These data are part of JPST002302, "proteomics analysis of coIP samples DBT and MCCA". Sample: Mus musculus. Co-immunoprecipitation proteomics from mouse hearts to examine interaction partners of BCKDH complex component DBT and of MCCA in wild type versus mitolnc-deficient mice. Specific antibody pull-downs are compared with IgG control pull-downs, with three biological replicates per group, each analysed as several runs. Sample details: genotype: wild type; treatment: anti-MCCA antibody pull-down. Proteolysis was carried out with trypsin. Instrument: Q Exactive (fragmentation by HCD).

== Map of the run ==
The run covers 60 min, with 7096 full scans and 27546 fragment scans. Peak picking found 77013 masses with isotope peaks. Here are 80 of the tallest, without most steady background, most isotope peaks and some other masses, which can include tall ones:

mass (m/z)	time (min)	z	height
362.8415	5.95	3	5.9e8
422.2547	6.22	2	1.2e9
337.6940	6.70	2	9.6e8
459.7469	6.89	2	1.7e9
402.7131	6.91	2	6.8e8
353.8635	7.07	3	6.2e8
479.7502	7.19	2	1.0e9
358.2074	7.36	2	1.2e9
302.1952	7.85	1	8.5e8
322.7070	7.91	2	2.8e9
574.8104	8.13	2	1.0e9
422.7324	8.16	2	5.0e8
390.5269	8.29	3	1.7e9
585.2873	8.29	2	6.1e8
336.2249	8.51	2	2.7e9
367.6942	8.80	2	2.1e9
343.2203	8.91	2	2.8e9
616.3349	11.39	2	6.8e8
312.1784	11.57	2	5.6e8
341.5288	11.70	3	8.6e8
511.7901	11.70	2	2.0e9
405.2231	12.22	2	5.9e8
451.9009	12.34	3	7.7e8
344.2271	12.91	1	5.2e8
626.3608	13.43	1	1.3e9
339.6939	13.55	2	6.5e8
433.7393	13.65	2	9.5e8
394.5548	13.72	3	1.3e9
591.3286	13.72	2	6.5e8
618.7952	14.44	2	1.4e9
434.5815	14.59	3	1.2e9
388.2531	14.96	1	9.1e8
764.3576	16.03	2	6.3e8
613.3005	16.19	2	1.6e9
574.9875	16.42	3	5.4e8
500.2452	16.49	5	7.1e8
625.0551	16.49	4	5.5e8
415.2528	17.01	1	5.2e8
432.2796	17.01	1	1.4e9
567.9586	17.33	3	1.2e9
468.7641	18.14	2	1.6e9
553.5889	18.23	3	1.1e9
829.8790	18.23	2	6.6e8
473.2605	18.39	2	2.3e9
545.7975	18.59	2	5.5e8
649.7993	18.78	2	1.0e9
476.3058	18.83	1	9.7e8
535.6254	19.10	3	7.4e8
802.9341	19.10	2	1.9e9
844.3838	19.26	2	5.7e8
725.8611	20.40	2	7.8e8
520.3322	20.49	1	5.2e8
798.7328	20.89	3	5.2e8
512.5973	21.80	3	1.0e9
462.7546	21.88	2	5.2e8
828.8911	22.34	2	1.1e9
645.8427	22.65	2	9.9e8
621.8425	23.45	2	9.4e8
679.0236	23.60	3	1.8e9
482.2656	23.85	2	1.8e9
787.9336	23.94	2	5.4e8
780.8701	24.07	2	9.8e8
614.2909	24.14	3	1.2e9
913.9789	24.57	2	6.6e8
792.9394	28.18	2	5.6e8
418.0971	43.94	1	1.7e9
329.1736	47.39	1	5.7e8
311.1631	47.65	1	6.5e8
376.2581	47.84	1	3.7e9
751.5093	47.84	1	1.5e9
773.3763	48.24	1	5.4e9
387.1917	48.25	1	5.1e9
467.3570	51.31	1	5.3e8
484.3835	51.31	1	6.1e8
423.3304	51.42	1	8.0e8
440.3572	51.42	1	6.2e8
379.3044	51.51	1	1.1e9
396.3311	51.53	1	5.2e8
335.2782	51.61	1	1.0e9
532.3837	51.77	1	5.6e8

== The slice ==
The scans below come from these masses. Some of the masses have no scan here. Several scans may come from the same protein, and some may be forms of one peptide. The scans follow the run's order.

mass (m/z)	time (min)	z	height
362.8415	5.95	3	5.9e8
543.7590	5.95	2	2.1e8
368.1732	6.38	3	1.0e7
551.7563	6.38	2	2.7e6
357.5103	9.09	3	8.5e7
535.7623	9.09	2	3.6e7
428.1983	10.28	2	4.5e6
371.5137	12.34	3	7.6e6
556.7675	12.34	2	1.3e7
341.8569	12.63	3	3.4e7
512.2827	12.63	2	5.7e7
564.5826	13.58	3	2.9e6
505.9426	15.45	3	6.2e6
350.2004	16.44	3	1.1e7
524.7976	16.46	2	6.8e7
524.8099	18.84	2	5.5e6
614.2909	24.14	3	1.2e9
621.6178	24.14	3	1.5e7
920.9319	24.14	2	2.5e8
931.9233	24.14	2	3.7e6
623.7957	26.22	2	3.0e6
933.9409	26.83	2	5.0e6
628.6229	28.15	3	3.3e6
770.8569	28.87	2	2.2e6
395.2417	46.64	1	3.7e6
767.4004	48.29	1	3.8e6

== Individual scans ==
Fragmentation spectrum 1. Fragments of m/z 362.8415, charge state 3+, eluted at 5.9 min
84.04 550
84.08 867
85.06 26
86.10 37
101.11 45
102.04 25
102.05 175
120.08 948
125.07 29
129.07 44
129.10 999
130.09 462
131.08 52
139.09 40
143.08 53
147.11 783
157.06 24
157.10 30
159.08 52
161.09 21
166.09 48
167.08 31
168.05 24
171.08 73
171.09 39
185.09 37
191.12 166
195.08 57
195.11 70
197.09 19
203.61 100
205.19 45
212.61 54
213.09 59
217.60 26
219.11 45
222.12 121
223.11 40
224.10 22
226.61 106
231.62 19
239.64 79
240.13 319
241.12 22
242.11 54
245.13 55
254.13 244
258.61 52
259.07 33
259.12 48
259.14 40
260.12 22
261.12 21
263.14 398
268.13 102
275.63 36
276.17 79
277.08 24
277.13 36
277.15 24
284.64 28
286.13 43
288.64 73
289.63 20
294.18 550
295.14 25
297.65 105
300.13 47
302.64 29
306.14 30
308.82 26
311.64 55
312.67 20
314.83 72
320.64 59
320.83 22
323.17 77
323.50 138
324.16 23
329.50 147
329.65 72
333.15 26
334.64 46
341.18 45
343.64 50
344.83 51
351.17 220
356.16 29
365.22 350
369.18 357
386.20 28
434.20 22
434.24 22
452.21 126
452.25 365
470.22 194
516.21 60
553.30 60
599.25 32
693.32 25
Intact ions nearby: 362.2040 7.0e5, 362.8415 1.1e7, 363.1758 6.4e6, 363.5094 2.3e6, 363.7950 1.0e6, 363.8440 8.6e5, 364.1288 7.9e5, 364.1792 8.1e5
Likeliest peptide: EKEM(ox)TSAFK
Confidence: 0.99
Source protein: Methylcrotonoyl-CoA carboxylase subunit alpha, mitochondrial (Mccc1, Q99MR8)
Peaks accounted for:
147.11 → y1
294.18 → y2
365.22 → y3
452.25 → y4
553.30 → y5
277.15 → y5^2
129.10 → y1-H2O
130.09 → y1-NH3
276.17 → y2-H2O
434.24 → y4-H2O
240.13 → b2-H2O
369.18 → b3-H2O
185.09 → b3-H2O^2
470.22 → b4-CH4SO
516.21 → b4-H2O
258.61 → b4-H2O^2
102.05 → a1
242.11 → TSA-H2O internal
260.12 → TSA internal
306.14 → SAF internal
84.04 → imm(E-H2O)
84.08 → imm(K-NH3)
101.11 → imm(K)
120.08 → imm(F)

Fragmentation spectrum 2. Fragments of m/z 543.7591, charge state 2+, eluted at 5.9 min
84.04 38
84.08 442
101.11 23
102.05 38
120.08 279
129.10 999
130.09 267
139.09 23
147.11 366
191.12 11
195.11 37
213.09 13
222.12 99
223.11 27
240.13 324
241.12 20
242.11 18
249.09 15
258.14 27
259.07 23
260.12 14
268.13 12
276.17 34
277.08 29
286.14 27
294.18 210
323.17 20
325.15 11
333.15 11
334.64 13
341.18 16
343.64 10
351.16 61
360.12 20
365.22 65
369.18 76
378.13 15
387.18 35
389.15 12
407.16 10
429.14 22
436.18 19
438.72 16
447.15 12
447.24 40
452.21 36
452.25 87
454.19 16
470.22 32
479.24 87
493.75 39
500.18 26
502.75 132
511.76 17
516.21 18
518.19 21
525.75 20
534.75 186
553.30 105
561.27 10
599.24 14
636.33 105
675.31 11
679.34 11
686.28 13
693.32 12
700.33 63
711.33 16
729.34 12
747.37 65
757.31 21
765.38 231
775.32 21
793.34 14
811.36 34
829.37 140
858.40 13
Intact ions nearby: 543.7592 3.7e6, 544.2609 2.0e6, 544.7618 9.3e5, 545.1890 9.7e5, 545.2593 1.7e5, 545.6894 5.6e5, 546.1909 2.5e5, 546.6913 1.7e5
The same neutral mass as scan 1, in a different charge state and at about the same time. The peaks in common include scan 1's y1, y2, y3, y4 and y5.
Likeliest peptide: EKEM(ox)TSAFK
Confidence: 0.99
Source protein: Methylcrotonoyl-CoA carboxylase subunit alpha, mitochondrial (Mccc1, Q99MR8)
Peaks accounted for:
147.11 → y1
294.18 → y2
365.22 → y3
452.25 → y4
553.30 → y5
700.33 → y6
829.37 → y7
479.24 → y8^2
258.14 → b2
387.18 → b3
793.34 → b7
129.10 → y1-H2O
130.09 → y1-NH3
276.17 → y2-H2O
636.33 → y6-CH4SO
765.38 → y7-CH4SO
811.36 → y7-H2O
447.24 → y8-CH4SO^2
240.13 → b2-H2O
241.12 → b2-NH3
369.18 → b3-H2O
470.22 → b4-CH4SO
516.21 → b4-H2O
729.34 → b7-CH4SO
775.32 → b7-H2O
102.05 → a1
511.76 → parent-CH4SO^2
534.75 → parent-H2O^2
242.11 → TSA-H2O internal
249.09 → M(ox)T internal
259.07 → EM(ox)-H2O internal
260.12 → TSA internal
277.08 → EM(ox) internal
360.12 → EM(ox)T-H2O internal
378.13 → EM(ox)T internal
407.16 → M(ox)TSA internal
84.04 → imm(E-H2O)
84.08 → imm(K-NH3)
101.11 → imm(K)
120.08 → imm(F)

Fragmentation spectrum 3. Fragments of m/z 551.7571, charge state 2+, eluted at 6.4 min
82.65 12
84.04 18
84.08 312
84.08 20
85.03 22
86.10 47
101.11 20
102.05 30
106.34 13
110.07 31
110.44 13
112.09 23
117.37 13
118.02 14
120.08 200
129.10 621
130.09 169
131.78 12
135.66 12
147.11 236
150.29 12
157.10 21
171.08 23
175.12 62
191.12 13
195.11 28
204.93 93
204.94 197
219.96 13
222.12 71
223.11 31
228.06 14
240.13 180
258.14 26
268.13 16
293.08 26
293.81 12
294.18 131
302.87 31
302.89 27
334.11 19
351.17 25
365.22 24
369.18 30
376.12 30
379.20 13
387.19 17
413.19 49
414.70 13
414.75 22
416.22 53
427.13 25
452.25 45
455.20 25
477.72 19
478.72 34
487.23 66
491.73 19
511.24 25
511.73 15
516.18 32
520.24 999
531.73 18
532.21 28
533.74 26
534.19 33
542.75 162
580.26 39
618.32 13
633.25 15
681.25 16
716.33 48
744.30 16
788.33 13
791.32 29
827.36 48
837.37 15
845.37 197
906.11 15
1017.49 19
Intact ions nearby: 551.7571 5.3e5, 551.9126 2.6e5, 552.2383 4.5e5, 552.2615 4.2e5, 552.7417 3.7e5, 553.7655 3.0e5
Compared with scan 2, the neutral mass is about 16.00 Da heavier. Shared peaks include that scan's b2, b3, y1, y2, y3 and y4. Shifted by that mass, divided by the ion's charge: that scan's y6 to 716.33, y7 to 845.37, y8^2 to 487.23.
Likeliest peptide: EKEM(diox)TSAFK
Confidence: 0.90
Source protein: Methylcrotonoyl-CoA carboxylase subunit alpha, mitochondrial (Mccc1, Q99MR8)
Peaks accounted for:
147.11 → y1
294.18 → y2
365.22 → y3
452.25 → y4
716.33 → y6
845.37 → y7
487.23 → y8^2
258.14 → b2
387.19 → b3
129.10 → y1-H2O
130.09 → y1-NH3
827.36 → y7-H2O
478.72 → y8-NH3^2
240.13 → b2-H2O
369.18 → b3-H2O
532.21 → b4-H2O
633.25 → b5-H2O
791.32 → b7-H2O
102.05 → a1
542.75 → parent-H2O^2
84.04 → imm(E-H2O)
84.08 → imm(K-NH3)
101.11 → imm(K)
120.08 → imm(F)

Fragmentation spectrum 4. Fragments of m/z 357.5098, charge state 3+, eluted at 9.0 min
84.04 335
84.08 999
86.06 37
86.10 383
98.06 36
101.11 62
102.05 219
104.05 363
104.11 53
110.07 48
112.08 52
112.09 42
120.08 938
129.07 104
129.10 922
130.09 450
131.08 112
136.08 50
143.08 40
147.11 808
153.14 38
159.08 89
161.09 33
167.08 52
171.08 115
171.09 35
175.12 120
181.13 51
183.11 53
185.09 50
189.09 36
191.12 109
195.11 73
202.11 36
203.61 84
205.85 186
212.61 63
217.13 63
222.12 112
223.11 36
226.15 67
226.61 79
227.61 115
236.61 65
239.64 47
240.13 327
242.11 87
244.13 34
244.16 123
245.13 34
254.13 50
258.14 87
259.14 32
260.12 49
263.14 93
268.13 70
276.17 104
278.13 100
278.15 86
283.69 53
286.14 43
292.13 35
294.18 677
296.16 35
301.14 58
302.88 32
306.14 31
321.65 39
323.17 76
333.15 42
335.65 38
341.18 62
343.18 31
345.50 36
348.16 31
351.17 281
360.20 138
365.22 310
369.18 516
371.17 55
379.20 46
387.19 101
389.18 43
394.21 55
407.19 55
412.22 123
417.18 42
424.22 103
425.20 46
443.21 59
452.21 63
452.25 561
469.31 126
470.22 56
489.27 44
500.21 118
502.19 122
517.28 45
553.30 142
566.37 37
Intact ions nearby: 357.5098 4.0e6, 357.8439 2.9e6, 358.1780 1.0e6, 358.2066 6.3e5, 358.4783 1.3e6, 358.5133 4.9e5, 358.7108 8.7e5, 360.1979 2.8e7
Relative to scan 1, this peptide measures about 16.00 Da lighter. Shared peaks include scan 1's y1, y2, y3, y4 and y5.
Likeliest peptide: EKEMTSAFK
Confidence: 0.99
Source protein: Methylcrotonoyl-CoA carboxylase subunit alpha, mitochondrial (Mccc1, Q99MR8)
Peaks accounted for:
147.11 → y1
294.18 → y2
365.22 → y3
183.11 → y3^2
452.25 → y4
553.30 → y5
407.19 → y7^2
258.14 → b2
387.19 → b3
129.10 → y1-H2O
130.09 → y1-NH3
276.17 → y2-H2O
240.13 → b2-H2O
369.18 → b3-H2O
185.09 → b3-H2O^2
500.21 → b4-H2O
301.14 → b5-H2O^2
102.05 → a1
131.08 → SA-CO internal
159.08 → SA internal
161.09 → TS-CO internal
171.08 → TS-H2O internal
189.09 → TS internal
242.11 → TSA-H2O internal
260.12 → TSA internal
306.14 → SAF internal
371.17 → KEM-H2O internal
389.18 → KEM internal
84.04 → imm(E-H2O)
84.08 → imm(K-NH3)
101.11 → imm(K)
104.05 → imm(M)
120.08 → imm(F)

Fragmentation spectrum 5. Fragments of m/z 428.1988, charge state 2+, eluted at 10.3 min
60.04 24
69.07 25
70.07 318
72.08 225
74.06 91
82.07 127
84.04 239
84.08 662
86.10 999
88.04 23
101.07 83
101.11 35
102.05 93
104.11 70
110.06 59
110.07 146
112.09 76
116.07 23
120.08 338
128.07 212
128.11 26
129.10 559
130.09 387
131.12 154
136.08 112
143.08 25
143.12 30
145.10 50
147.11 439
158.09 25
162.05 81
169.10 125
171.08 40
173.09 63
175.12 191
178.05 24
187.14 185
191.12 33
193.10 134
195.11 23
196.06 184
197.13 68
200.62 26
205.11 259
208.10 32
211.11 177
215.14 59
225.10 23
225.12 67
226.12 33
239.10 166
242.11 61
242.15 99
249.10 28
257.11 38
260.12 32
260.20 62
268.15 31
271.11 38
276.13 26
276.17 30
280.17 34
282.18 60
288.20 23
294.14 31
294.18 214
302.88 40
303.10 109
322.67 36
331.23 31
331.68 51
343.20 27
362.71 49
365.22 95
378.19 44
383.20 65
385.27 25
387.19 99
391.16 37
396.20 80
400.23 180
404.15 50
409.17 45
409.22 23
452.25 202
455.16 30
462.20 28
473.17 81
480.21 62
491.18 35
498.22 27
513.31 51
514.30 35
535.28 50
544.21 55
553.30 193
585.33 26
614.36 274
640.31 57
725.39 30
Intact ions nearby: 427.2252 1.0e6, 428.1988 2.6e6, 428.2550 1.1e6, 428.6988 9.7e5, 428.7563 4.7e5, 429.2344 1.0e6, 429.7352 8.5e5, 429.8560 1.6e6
Against scan 1, the neutral mass is about 231.12 Da lighter. Recurring here: that scan's y1, y2, y3, y4 and y5.
Likeliest peptide: (+26)-EM(ox)TSAFK
Confidence: 0.90
Source protein: Methylcrotonoyl-CoA carboxylase subunit alpha, mitochondrial (Mccc1, Q99MR8)
Peaks accounted for:
147.11 → y1
294.18 → y2
365.22 → y3
452.25 → y4
553.30 → y5
303.10 → b2
404.15 → b3
491.18 → b4
129.10 → y1-H2O
130.09 → y1-NH3
276.17 → y2-H2O
535.28 → y5-H2O
268.15 → y5-H2O^2
239.10 → b2-CH4SO
473.17 → b4-H2O
498.22 → b5-CH4SO
544.21 → b5-H2O
128.07 → a1
396.20 → parent-CH4SO^2
242.11 → TSA-H2O internal
260.12 → TSA internal
60.04 → imm(S)
74.06 → imm(T)
84.04 → imm(E-H2O)
84.08 → imm(K-NH3)
101.11 → imm(K)
102.05 → imm(E)
120.08 → imm(F)

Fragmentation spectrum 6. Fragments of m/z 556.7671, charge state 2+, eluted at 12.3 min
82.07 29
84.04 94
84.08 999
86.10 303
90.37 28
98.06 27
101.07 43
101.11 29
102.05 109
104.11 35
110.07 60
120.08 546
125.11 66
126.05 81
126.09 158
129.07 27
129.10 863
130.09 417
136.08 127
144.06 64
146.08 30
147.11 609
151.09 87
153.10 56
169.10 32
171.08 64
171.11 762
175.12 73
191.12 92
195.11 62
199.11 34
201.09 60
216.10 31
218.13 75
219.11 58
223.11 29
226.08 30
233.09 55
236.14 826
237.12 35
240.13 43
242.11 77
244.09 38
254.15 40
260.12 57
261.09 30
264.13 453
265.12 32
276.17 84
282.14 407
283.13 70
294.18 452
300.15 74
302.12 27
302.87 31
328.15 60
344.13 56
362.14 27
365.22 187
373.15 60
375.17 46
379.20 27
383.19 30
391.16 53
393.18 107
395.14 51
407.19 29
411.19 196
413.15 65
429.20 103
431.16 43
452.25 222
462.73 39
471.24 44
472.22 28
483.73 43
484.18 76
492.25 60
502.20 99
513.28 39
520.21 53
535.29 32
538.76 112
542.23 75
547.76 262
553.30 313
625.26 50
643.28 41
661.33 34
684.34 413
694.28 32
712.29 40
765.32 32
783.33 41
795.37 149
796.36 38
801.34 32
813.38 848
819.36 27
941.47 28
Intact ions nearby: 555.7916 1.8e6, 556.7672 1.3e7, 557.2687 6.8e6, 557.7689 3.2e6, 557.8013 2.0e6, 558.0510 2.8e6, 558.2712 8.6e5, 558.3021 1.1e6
Against scan 4, this peptide measures about 42.01 Da heavier. Shared peaks include that scan's y1, y2, y3, y4, y5 and y7^2. Moved by the same mass: scan 4's b2 to 300.15, b3 to 429.20.
Likeliest peptide: (ac)-EKEMTSAFK
Confidence: 0.90
Source protein: Methylcrotonoyl-CoA carboxylase subunit alpha, mitochondrial (Mccc1, Q99MR8)
Peaks accounted for:
147.11 → y1
294.18 → y2
365.22 → y3
452.25 → y4
553.30 → y5
684.34 → y6
813.38 → y7
407.19 → y7^2
941.47 → y8
471.24 → y8^2
300.15 → b2
429.20 → b3
819.36 → b7
129.10 → y1-H2O
130.09 → y1-NH3
276.17 → y2-H2O
535.29 → y5-H2O
795.37 → y7-H2O
796.36 → y7-NH3
462.73 → y8-NH3^2
282.14 → b2-H2O
283.13 → b2-NH3
411.19 → b3-H2O
542.23 → b4-H2O
643.28 → b5-H2O
801.34 → b7-H2O
144.06 → a1
547.76 → parent-H2O^2
191.12 → AF-CO internal
219.11 → AF internal
233.09 → MT internal
242.11 → TSA-H2O internal
260.12 → TSA internal
261.09 → EM internal
344.13 → EMT-H2O internal
362.14 → EMT internal
391.16 → MTSA internal
84.04 → imm(E-H2O)
84.08 → imm(K-NH3)
101.11 → imm(K)
102.05 → imm(E)
120.08 → imm(F)

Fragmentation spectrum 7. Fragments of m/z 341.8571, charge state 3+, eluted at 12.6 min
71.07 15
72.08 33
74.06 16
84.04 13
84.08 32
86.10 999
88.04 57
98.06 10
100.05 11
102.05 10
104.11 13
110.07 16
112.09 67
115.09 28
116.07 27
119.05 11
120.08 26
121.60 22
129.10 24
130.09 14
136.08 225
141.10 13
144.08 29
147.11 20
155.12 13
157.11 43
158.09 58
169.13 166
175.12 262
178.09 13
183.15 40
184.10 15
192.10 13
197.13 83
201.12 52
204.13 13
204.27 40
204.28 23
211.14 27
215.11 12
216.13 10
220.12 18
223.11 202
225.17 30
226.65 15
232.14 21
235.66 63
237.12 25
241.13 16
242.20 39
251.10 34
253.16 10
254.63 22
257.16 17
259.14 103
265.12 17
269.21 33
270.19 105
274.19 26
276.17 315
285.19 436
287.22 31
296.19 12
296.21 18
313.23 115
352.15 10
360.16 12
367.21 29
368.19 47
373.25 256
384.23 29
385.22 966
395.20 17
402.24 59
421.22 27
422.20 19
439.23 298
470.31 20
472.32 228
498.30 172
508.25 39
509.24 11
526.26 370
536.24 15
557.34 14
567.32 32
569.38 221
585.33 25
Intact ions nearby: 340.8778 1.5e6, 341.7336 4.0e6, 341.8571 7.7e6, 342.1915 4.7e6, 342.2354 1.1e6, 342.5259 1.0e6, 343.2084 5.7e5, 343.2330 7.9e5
Likeliest peptide: RLN(deam)ISYTR
Confidence: 0.99
Source protein: Methylcrotonoyl-CoA carboxylase subunit alpha, mitochondrial (Mccc1, Q99MR8)
Peaks accounted for:
175.12 → y1
276.17 → y2
439.23 → y3
220.12 → y3^2
526.26 → y4
270.19 → b2
385.22 → b3
498.30 → b4
585.33 → b5
157.11 → y1-H2O
158.09 → y1-NH3
259.14 → y2-NH3
421.22 → y3-H2O
422.20 → y3-NH3
508.25 → y4-H2O
254.63 → y4-H2O^2
253.16 → b2-NH3
367.21 → b3-H2O
368.19 → b3-NH3
567.32 → b5-H2O
242.20 → a2
470.31 → a4
557.34 → a5
201.12 → IS internal
223.11 → SY-CO internal
237.12 → YT-CO internal
251.10 → SY internal
265.12 → YT internal
352.15 → SYT internal
74.06 → imm(T)
86.10 → imm(L/I)
112.09 → imm(R-NH3)
136.08 → imm(Y)

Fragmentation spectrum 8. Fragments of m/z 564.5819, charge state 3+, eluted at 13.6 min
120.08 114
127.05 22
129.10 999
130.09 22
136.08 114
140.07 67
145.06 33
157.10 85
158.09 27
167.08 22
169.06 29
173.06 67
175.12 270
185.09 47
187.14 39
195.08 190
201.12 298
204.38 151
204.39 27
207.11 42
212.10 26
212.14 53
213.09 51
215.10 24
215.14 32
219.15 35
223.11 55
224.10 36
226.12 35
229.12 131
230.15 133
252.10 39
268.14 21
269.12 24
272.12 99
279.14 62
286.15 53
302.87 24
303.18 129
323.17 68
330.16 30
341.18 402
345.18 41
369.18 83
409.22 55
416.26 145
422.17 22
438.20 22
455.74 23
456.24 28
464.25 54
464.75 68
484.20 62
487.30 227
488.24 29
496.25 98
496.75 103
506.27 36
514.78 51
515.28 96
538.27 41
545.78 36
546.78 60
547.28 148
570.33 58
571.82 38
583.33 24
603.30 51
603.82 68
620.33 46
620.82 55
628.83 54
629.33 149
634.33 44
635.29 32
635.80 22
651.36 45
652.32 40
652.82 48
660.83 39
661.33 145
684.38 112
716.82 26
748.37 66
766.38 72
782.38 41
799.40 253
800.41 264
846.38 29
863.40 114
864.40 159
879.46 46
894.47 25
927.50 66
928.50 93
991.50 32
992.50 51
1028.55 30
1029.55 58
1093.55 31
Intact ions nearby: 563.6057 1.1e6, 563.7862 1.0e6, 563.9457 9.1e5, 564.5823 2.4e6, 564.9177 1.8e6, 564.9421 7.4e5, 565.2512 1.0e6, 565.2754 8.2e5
Likeliest peptide: DGSYDM(ox)QIDNKSFR
Confidence: 0.90
Source protein: Methylcrotonoyl-CoA carboxylase subunit alpha, mitochondrial (Mccc1, Q99MR8)
Peaks accounted for:
175.12 → y1
409.22 → y3
651.36 → y5
766.38 → y6
879.46 → y7
635.29 → y10^2
716.82 → y11^2
173.06 → b2
158.09 → y1-NH3
634.33 → y5-NH3
748.37 → y6-H2O
603.30 → y10-CH4SO^2
145.06 → a2
120.08 → imm(F)
136.08 → imm(Y)

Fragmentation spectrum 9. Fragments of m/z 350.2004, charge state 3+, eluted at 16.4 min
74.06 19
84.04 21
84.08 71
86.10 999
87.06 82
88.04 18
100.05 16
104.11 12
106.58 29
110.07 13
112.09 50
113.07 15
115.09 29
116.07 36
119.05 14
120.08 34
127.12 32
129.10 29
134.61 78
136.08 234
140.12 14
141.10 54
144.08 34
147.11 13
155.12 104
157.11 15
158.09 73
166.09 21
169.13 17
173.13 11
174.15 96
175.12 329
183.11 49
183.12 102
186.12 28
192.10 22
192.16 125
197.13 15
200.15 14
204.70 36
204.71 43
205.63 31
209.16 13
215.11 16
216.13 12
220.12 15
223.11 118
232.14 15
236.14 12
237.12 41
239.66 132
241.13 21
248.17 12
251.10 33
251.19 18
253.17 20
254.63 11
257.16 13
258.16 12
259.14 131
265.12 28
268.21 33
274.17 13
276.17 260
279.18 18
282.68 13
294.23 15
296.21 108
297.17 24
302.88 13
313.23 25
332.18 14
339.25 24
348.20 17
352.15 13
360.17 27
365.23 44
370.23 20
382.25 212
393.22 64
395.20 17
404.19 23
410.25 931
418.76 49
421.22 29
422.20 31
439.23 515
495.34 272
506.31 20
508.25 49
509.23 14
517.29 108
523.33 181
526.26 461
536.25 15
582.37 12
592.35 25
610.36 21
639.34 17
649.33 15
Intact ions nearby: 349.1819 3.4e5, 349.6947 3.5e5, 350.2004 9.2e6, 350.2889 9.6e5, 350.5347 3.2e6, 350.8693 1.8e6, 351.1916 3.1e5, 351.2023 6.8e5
Against scan 7, the neutral mass is about 25.03 Da heavier. Shared peaks include scan 7's y1, y2, y3, y3^2 and y4. Moved by the same mass: scan 7's b3 to 410.25, b4 to 523.33, b5 to 610.36.
Likeliest peptide: (+26)-RLNISYTR
Confidence: 0.90
Source protein: Methylcrotonoyl-CoA carboxylase subunit alpha, mitochondrial (Mccc1, Q99MR8)
Peaks accounted for:
175.12 → y1
276.17 → y2
439.23 → y3
220.12 → y3^2
526.26 → y4
639.34 → y5
183.12 → b1
296.21 → b2
410.25 → b3
205.63 → b3^2
523.33 → b4
610.36 → b5
157.11 → y1-H2O
158.09 → y1-NH3
258.16 → y2-H2O
259.14 → y2-NH3
421.22 → y3-H2O
422.20 → y3-NH3
508.25 → y4-H2O
509.23 → y4-NH3
254.63 → y4-H2O^2
279.18 → b2-NH3
393.22 → b3-NH3
506.31 → b4-NH3
253.17 → b4-H2O^2
592.35 → b5-H2O
297.17 → b5-NH3^2
268.21 → a2
382.25 → a3
495.34 → a4
582.37 → a5
223.11 → SY-CO internal
237.12 → YT-CO internal
251.10 → SY internal
265.12 → YT internal
352.15 → SYT internal
74.06 → imm(T)
86.10 → imm(L/I)
87.06 → imm(N)
112.09 → imm(R-NH3)
136.08 → imm(Y)

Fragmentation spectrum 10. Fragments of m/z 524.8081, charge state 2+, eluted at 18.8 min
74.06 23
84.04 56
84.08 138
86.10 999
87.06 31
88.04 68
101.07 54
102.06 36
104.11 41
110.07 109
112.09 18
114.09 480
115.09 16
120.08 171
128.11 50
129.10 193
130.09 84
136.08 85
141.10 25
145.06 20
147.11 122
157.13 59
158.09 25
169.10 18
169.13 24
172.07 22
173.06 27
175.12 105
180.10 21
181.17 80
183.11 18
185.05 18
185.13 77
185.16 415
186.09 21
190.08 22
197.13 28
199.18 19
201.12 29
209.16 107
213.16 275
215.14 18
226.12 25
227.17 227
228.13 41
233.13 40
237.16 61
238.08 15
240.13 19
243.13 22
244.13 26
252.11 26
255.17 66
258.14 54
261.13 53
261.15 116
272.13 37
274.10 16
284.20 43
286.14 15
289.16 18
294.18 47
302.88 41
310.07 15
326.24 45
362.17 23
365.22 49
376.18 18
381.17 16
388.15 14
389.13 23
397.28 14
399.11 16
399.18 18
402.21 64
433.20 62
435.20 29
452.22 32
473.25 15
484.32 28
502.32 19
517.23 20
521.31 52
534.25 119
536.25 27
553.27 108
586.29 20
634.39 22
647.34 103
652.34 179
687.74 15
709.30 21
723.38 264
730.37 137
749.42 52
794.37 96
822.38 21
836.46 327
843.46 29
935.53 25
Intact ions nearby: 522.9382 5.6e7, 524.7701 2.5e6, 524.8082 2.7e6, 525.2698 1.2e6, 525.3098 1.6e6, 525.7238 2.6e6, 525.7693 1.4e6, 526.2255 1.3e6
Likeliest peptide: IVIAVTYNR
Confidence: 0.99
Source protein: Methylcrotonoyl-CoA carboxylase subunit alpha, mitochondrial (Mccc1, Q99MR8)
Peaks accounted for:
175.12 → y1
289.16 → y2
452.22 → y3
553.27 → y4
652.34 → y5
723.38 → y6
836.46 → y7
935.53 → y8
213.16 → b2
326.24 → b3
397.28 → b4
158.09 → y1-NH3
272.13 → y2-NH3
435.20 → y3-NH3
536.25 → y4-NH3
185.16 → a2
157.13 → IA-CO internal
183.11 → VT-H2O internal
185.13 → IA internal
201.12 → VT internal
284.20 → VIA internal
74.06 → imm(T)
86.10 → imm(L/I)
87.06 → imm(N)
112.09 → imm(R-NH3)
136.08 → imm(Y)

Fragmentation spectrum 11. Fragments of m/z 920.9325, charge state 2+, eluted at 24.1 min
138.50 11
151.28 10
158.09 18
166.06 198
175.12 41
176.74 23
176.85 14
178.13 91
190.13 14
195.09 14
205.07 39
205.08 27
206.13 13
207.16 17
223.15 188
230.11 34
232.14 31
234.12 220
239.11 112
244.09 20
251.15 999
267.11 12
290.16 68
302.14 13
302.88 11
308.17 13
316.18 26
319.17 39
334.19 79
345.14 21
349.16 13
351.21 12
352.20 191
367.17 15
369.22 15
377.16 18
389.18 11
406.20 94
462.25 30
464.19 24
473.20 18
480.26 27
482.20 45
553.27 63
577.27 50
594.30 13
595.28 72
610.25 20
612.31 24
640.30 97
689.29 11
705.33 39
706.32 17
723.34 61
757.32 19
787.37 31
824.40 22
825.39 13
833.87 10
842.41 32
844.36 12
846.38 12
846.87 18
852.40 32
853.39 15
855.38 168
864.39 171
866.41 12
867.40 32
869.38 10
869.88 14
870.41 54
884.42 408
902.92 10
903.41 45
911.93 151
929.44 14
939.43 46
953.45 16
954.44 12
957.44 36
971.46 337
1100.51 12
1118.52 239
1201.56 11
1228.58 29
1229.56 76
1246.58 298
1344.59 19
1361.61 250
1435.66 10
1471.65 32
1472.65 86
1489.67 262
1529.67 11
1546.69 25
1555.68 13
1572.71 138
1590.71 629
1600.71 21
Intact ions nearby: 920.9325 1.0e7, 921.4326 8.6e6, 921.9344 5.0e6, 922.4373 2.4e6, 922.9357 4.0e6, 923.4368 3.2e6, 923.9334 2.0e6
Likeliest peptide: LHTQDQFSPFSFSSGR
Confidence: 0.99
Source protein: Methylcrotonoyl-CoA carboxylase subunit alpha, mitochondrial (Mccc1, Q99MR8)
Peaks accounted for:
175.12 → y1
232.14 → y2
319.17 → y3
406.20 → y4
553.27 → y5
640.30 → y6
787.37 → y7
884.42 → y8
971.46 → y9
1118.52 → y10
1246.58 → y11
1361.61 → y12
1489.67 → y13
1590.71 → y14
864.39 → y15^2
251.15 → b2
352.20 → b3
480.26 → b4
595.28 → b5
723.34 → b6
870.41 → b7
957.44 → b8
1201.56 → b10
1435.66 → b12
833.87 → b15^2
158.09 → y1-NH3
302.14 → y3-NH3
389.18 → y4-NH3
866.41 → y8-H2O
867.40 → y8-NH3
953.45 → y9-H2O
954.44 → y9-NH3
1100.51 → y10-H2O
1228.58 → y11-H2O
1229.56 → y11-NH3
1344.59 → y12-NH3
1471.65 → y13-H2O
1472.65 → y13-NH3
1572.71 → y14-H2O
855.38 → y15-H2O^2
334.19 → b3-H2O
462.25 → b4-H2O
577.27 → b5-H2O
705.33 → b6-H2O
706.32 → b6-NH3
852.40 → b7-H2O
853.39 → b7-NH3
939.43 → b8-H2O
223.15 → a2
842.41 → a7
929.44 → a8
911.93 → parent-H2O^2
230.11 → TQ internal
239.11 → HT internal
244.09 → QD internal
345.14 → TQD internal
349.16 → HTQ-H2O internal
367.17 → HTQ internal
473.20 → TQDQ internal
482.20 → HTQD internal

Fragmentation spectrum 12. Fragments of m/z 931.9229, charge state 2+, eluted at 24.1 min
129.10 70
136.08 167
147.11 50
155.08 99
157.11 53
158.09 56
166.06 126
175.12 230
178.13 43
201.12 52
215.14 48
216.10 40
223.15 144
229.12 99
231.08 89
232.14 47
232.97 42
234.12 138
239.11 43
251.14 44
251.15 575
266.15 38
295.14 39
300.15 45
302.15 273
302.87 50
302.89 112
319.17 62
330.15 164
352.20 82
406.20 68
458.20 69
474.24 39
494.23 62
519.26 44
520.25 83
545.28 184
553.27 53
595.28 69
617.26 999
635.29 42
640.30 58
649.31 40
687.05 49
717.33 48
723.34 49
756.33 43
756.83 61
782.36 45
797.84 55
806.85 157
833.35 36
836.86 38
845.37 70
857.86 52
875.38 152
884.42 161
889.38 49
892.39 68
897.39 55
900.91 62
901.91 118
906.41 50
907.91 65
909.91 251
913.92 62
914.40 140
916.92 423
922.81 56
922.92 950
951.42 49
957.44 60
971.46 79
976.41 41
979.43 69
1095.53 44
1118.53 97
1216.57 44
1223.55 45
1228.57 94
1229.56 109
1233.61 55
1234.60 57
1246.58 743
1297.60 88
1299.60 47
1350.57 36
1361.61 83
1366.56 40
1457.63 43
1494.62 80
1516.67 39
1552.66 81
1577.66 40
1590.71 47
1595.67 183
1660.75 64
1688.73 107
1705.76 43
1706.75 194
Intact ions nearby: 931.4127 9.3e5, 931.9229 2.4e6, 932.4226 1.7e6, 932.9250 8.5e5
Compared with scan 11, the neutral mass is about 21.98 Da heavier. Recurring here: scan 11's y3, y4, y5, y6, y8, y9, y10 and y11. Moved by the same mass: scan 11's b5 to 617.26, b7 to 892.39, b8 to 979.43, b10 to 1223.55, b12 to 1457.63.
Likeliest peptide: LHTQDQFSPFSFSSGR plus a sodium ion in place of a proton (+21.982 Da), site not determined
Confidence: 0.90
Source protein: Methylcrotonoyl-CoA carboxylase subunit alpha, mitochondrial (Mccc1, Q99MR8)
Peaks accounted for:
175.12 → y1
232.14 → y2
319.17 → y3
406.20 → y4
553.27 → y5
640.30 → y6
884.42 → y8
971.46 → y9
1118.53 → y10
1246.58 → y11
756.33 → y13^2
806.85 → y14^2
875.38 → y15^2
251.15 → b2
352.20 → b3
617.26 → b5
892.39 → b7
979.43 → b8
1223.55 → b10
1457.63 → b12
1688.73 → b15
157.11 → y1-H2O
158.09 → y1-NH3
1228.57 → y11-H2O
1229.56 → y11-NH3
1366.56 → y12-NH3
1494.62 → y13-NH3
1595.67 → y14-NH3
797.84 → y14-H2O^2
223.15 → a2
951.42 → a8
922.92 → parent-H2O^2
239.11 → HT internal
756.83 → y13^2 13C

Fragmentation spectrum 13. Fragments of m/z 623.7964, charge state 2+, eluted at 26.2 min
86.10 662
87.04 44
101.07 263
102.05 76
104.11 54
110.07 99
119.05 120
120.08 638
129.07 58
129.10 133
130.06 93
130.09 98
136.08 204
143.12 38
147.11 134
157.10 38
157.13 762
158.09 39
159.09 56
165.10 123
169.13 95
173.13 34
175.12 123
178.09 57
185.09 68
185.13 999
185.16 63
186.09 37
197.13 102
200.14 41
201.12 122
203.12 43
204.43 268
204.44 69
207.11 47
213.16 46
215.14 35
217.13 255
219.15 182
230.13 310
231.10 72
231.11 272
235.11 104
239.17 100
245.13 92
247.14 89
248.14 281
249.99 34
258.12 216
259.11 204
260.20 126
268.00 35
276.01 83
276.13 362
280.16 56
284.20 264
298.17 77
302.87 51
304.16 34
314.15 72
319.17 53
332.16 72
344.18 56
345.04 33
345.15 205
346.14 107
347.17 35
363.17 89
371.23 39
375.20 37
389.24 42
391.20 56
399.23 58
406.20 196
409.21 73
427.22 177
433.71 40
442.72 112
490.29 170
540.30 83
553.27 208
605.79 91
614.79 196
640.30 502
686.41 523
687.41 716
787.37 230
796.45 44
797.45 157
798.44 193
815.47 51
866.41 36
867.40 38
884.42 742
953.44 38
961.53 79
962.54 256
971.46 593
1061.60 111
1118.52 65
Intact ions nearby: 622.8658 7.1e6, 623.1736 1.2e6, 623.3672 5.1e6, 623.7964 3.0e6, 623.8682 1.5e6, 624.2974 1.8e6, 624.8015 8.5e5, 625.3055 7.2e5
Against scan 11, the neutral mass is about 594.27 Da lighter. The peaks in common include scan 11's y3, y4, y5, y6, y7, y8, y9 and y10. Shifted by that mass: that scan's b7 to 276.13 (b2 here), b8 to 363.17 (b3 here).
Likeliest peptide: QFSPFSFSSGR
Confidence: 0.99
Source protein: Methylcrotonoyl-CoA carboxylase subunit alpha, mitochondrial (Mccc1, Q99MR8)
Peaks accounted for:
175.12 → y1
319.17 → y3
406.20 → y4
553.27 → y5
640.30 → y6
787.37 → y7
884.42 → y8
442.72 → y8^2
971.46 → y9
1118.52 → y10
276.13 → b2
363.17 → b3
158.09 → y1-NH3
866.41 → y8-H2O
867.40 → y8-NH3
433.71 → y8-H2O^2
953.44 → y9-H2O
258.12 → b2-H2O
259.11 → b2-NH3
345.15 → b3-H2O
346.14 → b3-NH3
101.07 → a1
248.14 → a2
614.79 → parent-H2O^2
314.15 → FSP-H2O internal
332.16 → FSP internal
120.08 → imm(F)

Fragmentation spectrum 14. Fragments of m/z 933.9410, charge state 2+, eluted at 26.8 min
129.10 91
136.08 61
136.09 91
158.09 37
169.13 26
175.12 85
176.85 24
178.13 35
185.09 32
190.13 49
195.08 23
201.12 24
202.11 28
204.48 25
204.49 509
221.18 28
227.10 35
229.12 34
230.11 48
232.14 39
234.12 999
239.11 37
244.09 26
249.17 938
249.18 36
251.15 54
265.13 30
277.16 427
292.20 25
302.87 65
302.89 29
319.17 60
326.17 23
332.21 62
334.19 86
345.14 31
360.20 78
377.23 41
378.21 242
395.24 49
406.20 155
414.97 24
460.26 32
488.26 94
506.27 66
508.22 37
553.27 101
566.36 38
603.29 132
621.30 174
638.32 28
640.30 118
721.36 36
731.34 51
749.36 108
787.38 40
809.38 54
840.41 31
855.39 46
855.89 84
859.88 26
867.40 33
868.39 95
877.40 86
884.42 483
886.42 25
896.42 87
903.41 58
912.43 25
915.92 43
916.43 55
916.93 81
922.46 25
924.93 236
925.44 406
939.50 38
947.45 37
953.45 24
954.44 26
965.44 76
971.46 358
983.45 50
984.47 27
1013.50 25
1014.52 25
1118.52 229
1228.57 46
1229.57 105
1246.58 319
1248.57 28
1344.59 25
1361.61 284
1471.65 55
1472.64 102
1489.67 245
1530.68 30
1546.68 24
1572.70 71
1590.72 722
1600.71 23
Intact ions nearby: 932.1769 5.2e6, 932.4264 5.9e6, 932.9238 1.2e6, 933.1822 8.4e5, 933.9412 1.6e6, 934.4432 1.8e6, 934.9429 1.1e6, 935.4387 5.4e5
Compared with scan 11, the neutral mass is about 26.02 Da heavier. Recurring here: scan 11's y7, y8, y9, y10, y11, y12, y13 and y14. Moved by the same mass: scan 11's b2 to 277.16, b3 to 378.21, b4 to 506.27, b5 to 621.30, b6 to 749.36.
Likeliest peptide: (+26)-LHTQDQFSPFSFSSGR
Confidence: 0.75
Source protein: Methylcrotonoyl-CoA carboxylase subunit alpha, mitochondrial (Mccc1, Q99MR8), if the peptide is right
Peaks accounted for:
175.12 → y1
232.14 → y2
319.17 → y3
406.20 → y4
553.27 → y5
640.30 → y6
787.38 → y7
884.42 → y8
971.46 → y9
1118.52 → y10
1246.58 → y11
1361.61 → y12
1489.67 → y13
1590.72 → y14
277.16 → b2
378.21 → b3
506.27 → b4
621.30 → b5
749.36 → b6
896.42 → b7
983.45 → b8
731.34 → b12^2
158.09 → y1-NH3
867.40 → y8-NH3
953.45 → y9-H2O
954.44 → y9-NH3
1228.57 → y11-H2O
1344.59 → y12-NH3
1471.65 → y13-H2O
1472.64 → y13-NH3
1572.70 → y14-H2O
855.39 → y15-H2O^2
360.20 → b3-H2O
488.26 → b4-H2O
603.29 → b5-H2O
965.44 → b8-H2O
809.38 → b14-H2O^2
249.17 → a2
721.36 → a6
924.93 → parent-H2O^2
185.09 → SP internal
230.11 → TQ internal
239.11 → HT internal
244.09 → QD internal
345.14 → TQD internal
855.89 → y15-H2O^2 13C
925.44 → parent-H2O^2 13C

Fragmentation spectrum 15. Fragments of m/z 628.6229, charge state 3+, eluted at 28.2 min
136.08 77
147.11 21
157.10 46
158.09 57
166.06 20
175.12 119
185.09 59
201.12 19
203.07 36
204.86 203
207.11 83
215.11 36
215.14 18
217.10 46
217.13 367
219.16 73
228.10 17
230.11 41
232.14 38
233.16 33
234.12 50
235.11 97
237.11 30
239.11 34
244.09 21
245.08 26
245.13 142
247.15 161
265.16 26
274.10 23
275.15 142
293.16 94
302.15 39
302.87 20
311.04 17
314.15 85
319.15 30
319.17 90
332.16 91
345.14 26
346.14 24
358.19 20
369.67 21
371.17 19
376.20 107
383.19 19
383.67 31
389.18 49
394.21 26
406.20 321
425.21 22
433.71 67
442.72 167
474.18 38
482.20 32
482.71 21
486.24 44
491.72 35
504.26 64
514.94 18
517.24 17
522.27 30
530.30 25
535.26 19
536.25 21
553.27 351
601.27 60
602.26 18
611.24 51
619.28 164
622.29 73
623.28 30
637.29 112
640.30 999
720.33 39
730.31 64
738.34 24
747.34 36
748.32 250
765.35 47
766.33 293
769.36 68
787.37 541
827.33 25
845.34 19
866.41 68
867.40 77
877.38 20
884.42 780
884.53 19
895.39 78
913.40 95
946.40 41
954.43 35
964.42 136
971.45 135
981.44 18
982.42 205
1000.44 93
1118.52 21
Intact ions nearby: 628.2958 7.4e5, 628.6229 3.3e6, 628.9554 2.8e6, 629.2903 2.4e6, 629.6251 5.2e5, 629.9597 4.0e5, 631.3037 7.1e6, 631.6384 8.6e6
Compared with scan 11, the neutral mass is about 43.00 Da heavier. The peaks in common include that scan's y3, y4, y5, y6, y7, y8, y9 and y10. Shifted by that mass: scan 11's b8 to 1000.44.
Likeliest peptide: (carb)-LHTQDQFSPFSFSSGR
Confidence: 0.80
Source protein: Methylcrotonoyl-CoA carboxylase subunit alpha, mitochondrial (Mccc1, Q99MR8), if the peptide is right
Peaks accounted for:
175.12 → y1
232.14 → y2
319.17 → y3
406.20 → y4
553.27 → y5
640.30 → y6
787.37 → y7
884.42 → y8
442.72 → y8^2
971.45 → y9
1118.52 → y10
157.10 → b1
1000.44 → b8
158.09 → y1-NH3
215.11 → y2-NH3
302.15 → y3-NH3
389.18 → y4-NH3
535.26 → y5-H2O
536.25 → y5-NH3
622.29 → y6-H2O
623.28 → y6-NH3
769.36 → y7-H2O
866.41 → y8-H2O
867.40 → y8-NH3
433.71 → y8-H2O^2
954.43 → y9-NH3
982.42 → b8-H2O
491.72 → b8-H2O^2
185.09 → SP internal
207.11 → FS-CO internal
217.10 → FS-H2O internal
217.13 → PF-CO internal
230.11 → TQ internal
235.11 → FS internal
239.11 → HT internal
244.09 → QD internal
245.13 → PF internal
314.15 → FSP-H2O internal
332.16 → FSP internal
345.14 → TQD internal
482.20 → HTQD internal

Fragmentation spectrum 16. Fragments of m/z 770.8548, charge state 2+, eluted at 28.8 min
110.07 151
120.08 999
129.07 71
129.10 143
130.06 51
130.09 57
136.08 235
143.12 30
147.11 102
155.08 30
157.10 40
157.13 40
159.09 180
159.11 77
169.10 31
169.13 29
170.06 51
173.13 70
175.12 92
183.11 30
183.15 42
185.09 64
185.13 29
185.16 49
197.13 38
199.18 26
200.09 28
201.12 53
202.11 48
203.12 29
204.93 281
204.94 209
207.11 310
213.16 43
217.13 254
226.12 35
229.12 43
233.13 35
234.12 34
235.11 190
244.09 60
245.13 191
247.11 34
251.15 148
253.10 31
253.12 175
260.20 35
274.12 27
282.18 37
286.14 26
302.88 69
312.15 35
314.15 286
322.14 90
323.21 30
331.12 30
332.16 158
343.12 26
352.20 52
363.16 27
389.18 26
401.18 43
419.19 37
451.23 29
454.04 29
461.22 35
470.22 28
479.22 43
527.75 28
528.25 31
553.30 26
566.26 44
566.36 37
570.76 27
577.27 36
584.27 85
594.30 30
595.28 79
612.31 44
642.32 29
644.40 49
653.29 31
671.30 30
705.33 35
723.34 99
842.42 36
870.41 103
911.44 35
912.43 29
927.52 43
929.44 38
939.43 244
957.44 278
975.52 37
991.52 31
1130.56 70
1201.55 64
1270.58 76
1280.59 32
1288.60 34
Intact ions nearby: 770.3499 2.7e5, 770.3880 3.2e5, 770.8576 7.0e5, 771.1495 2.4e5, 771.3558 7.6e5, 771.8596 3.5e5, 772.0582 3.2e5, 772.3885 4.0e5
Against scan 11, the neutral mass is about 300.16 Da lighter. Recurring here: that scan's b2, b3, b5, b6, b7, b8 and b10. Shifted by that mass: scan 11's y5 to 253.12 (y2 here), y8 to 584.27 (y5 here), y9 to 671.30 (y6 here).
Likeliest peptide: LHTQDQFSPFSFS
Confidence: 0.99
Source protein: Methylcrotonoyl-CoA carboxylase subunit alpha, mitochondrial (Mccc1, Q99MR8)
Peaks accounted for:
253.12 → y2
584.27 → y5
671.30 → y6
251.15 → b2
352.20 → b3
595.28 → b5
723.34 → b6
870.41 → b7
957.44 → b8
479.22 → b8^2
527.75 → b9^2
1201.55 → b10
1288.60 → b11
235.11 → y2-H2O
322.14 → y3-H2O
566.26 → y5-H2O
653.29 → y6-H2O
577.27 → b5-H2O
705.33 → b6-H2O
939.43 → b8-H2O
470.22 → b8-H2O^2
1270.58 → b11-H2O
842.42 → a7
314.15 → FSP-H2O internal
332.16 → FSP internal
363.16 → QFS internal
419.19 → SPFS internal
110.07 → imm(H)
120.08 → imm(F)
528.25 → b9^2 13C

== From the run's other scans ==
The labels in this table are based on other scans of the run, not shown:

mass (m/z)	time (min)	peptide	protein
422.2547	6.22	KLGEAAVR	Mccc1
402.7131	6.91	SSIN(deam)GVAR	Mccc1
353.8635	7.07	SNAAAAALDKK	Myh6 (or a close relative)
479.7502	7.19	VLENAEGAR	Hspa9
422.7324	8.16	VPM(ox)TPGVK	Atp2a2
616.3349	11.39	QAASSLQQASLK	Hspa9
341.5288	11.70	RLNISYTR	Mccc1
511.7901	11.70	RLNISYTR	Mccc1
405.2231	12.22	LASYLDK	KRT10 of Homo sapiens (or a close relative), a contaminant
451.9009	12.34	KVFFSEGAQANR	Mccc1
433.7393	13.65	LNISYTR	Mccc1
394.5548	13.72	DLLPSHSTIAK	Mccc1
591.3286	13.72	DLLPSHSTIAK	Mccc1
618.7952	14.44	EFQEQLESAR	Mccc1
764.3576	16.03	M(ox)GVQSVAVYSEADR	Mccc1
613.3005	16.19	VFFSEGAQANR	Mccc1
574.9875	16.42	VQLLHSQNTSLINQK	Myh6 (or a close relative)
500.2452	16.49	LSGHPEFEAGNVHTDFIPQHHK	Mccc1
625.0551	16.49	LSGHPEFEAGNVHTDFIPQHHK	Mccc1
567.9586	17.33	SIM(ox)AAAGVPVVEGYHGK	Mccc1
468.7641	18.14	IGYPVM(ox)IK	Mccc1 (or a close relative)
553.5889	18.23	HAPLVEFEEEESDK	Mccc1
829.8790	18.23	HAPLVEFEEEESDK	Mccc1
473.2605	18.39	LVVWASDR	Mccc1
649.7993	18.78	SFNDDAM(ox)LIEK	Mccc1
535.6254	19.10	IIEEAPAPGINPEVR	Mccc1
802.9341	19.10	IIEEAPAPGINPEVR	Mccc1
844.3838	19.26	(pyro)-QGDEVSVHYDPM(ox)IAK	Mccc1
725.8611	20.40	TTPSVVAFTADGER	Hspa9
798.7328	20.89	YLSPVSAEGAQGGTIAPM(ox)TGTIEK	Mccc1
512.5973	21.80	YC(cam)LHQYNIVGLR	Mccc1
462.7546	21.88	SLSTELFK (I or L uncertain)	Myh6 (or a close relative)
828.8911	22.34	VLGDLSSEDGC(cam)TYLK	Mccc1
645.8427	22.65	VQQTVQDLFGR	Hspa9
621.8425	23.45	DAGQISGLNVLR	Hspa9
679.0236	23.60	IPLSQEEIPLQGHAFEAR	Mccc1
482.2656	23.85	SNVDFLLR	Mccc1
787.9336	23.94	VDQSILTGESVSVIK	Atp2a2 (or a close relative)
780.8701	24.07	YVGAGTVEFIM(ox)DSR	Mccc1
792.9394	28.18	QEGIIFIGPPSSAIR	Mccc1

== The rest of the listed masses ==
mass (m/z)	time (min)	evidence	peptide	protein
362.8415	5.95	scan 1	EKEM(ox)TSAFK	Mccc1
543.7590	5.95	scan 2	EKEM(ox)TSAFK	Mccc1
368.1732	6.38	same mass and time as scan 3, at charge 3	EKEM(diox)TSAFK	Mccc1
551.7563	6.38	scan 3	EKEM(diox)TSAFK	Mccc1
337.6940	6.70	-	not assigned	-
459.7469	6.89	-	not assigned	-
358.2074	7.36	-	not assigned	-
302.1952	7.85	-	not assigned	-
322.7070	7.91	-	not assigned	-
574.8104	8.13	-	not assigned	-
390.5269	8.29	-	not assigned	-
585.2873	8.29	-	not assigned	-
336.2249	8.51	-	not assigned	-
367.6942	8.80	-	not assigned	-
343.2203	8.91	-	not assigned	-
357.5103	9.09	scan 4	EKEMTSAFK	Mccc1
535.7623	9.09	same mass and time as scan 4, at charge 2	EKEMTSAFK	Mccc1
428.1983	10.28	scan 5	(+26)-EM(ox)TSAFK	Mccc1
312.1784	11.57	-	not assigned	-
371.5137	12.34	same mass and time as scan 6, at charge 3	(ac)-EKEMTSAFK	Mccc1
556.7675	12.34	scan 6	(ac)-EKEMTSAFK	Mccc1
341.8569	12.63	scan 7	RLN(deam)ISYTR	Mccc1
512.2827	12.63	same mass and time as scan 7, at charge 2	RLN(deam)ISYTR	Mccc1
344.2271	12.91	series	likely an ethoxylated polymer, in a series 44.026 Da apart in neutral mass	-
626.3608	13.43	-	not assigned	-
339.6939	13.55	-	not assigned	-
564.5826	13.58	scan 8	DGSYDM(ox)QIDNKSFR	Mccc1
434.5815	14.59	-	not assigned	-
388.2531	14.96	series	likely an ethoxylated polymer, in a series 44.026 Da apart in neutral mass	-
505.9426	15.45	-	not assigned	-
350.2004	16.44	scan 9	(+26)-RLNISYTR	Mccc1
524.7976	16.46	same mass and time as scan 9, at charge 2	(+26)-RLNISYTR	Mccc1
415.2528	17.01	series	likely an ethoxylated polymer, in a series 44.026 Da apart in neutral mass	-
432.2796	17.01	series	likely an ethoxylated polymer, in a series 44.026 Da apart in neutral mass	-
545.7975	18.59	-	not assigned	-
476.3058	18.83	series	likely an ethoxylated polymer, in a series 44.026 Da apart in neutral mass	-
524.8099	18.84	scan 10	IVIAVTYNR	Mccc1
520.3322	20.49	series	likely an ethoxylated polymer, in a series 44.026 Da apart in neutral mass	-
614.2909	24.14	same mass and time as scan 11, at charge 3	LHTQDQFSPFSFSSGR	Mccc1
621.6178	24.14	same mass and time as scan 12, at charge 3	LHTQDQFSPFSFSSGR, carrying a sodium ion in place of a proton (+21.982 Da) at an undetermined site	Mccc1
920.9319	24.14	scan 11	LHTQDQFSPFSFSSGR	Mccc1
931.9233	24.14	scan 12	LHTQDQFSPFSFSSGR, carrying a sodium ion in place of a proton (+21.982 Da) at an undetermined site	Mccc1
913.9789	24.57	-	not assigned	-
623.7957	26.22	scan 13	QFSPFSFSSGR	Mccc1
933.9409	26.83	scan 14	(+26)-LHTQDQFSPFSFSSGR (uncertain)	Mccc1, if the peptide is right
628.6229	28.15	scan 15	(carb)-LHTQDQFSPFSFSSGR (uncertain)	Mccc1, if the peptide is right
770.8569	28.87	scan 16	LHTQDQFSPFSFS	Mccc1
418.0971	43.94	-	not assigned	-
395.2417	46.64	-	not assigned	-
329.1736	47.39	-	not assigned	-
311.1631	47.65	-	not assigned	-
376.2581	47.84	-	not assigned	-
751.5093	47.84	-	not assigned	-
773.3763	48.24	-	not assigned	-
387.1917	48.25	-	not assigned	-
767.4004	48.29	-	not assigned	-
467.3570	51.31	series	likely an ethoxylated polymer, in a series 44.026 Da apart in neutral mass	-
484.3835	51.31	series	likely an ethoxylated polymer, in a series 44.026 Da apart in neutral mass	-
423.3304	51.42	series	likely an ethoxylated polymer, in a series 44.026 Da apart in neutral mass	-
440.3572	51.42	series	likely an ethoxylated polymer, in a series 44.026 Da apart in neutral mass	-
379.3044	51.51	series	likely an ethoxylated polymer, in a series 44.026 Da apart in neutral mass	-
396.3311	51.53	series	likely an ethoxylated polymer, in a series 44.026 Da apart in neutral mass	-
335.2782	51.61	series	likely an ethoxylated polymer, in a series 44.026 Da apart in neutral mass	-
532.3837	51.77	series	likely an ethoxylated polymer, in a series 44.026 Da apart in neutral mass	-

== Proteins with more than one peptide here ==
- Scans 1, 2, 3, 4, 5, 6, 7, 8, 9, 10, 11, 12, 13 and 16: 8 peptides of Methylcrotonoyl-CoA carboxylase subunit alpha, mitochondrial (Mccc1, Q99MR8). These scans cover residues 515-547 and 558-580 of its 717 residues. Scans 14 and 15 may belong here too.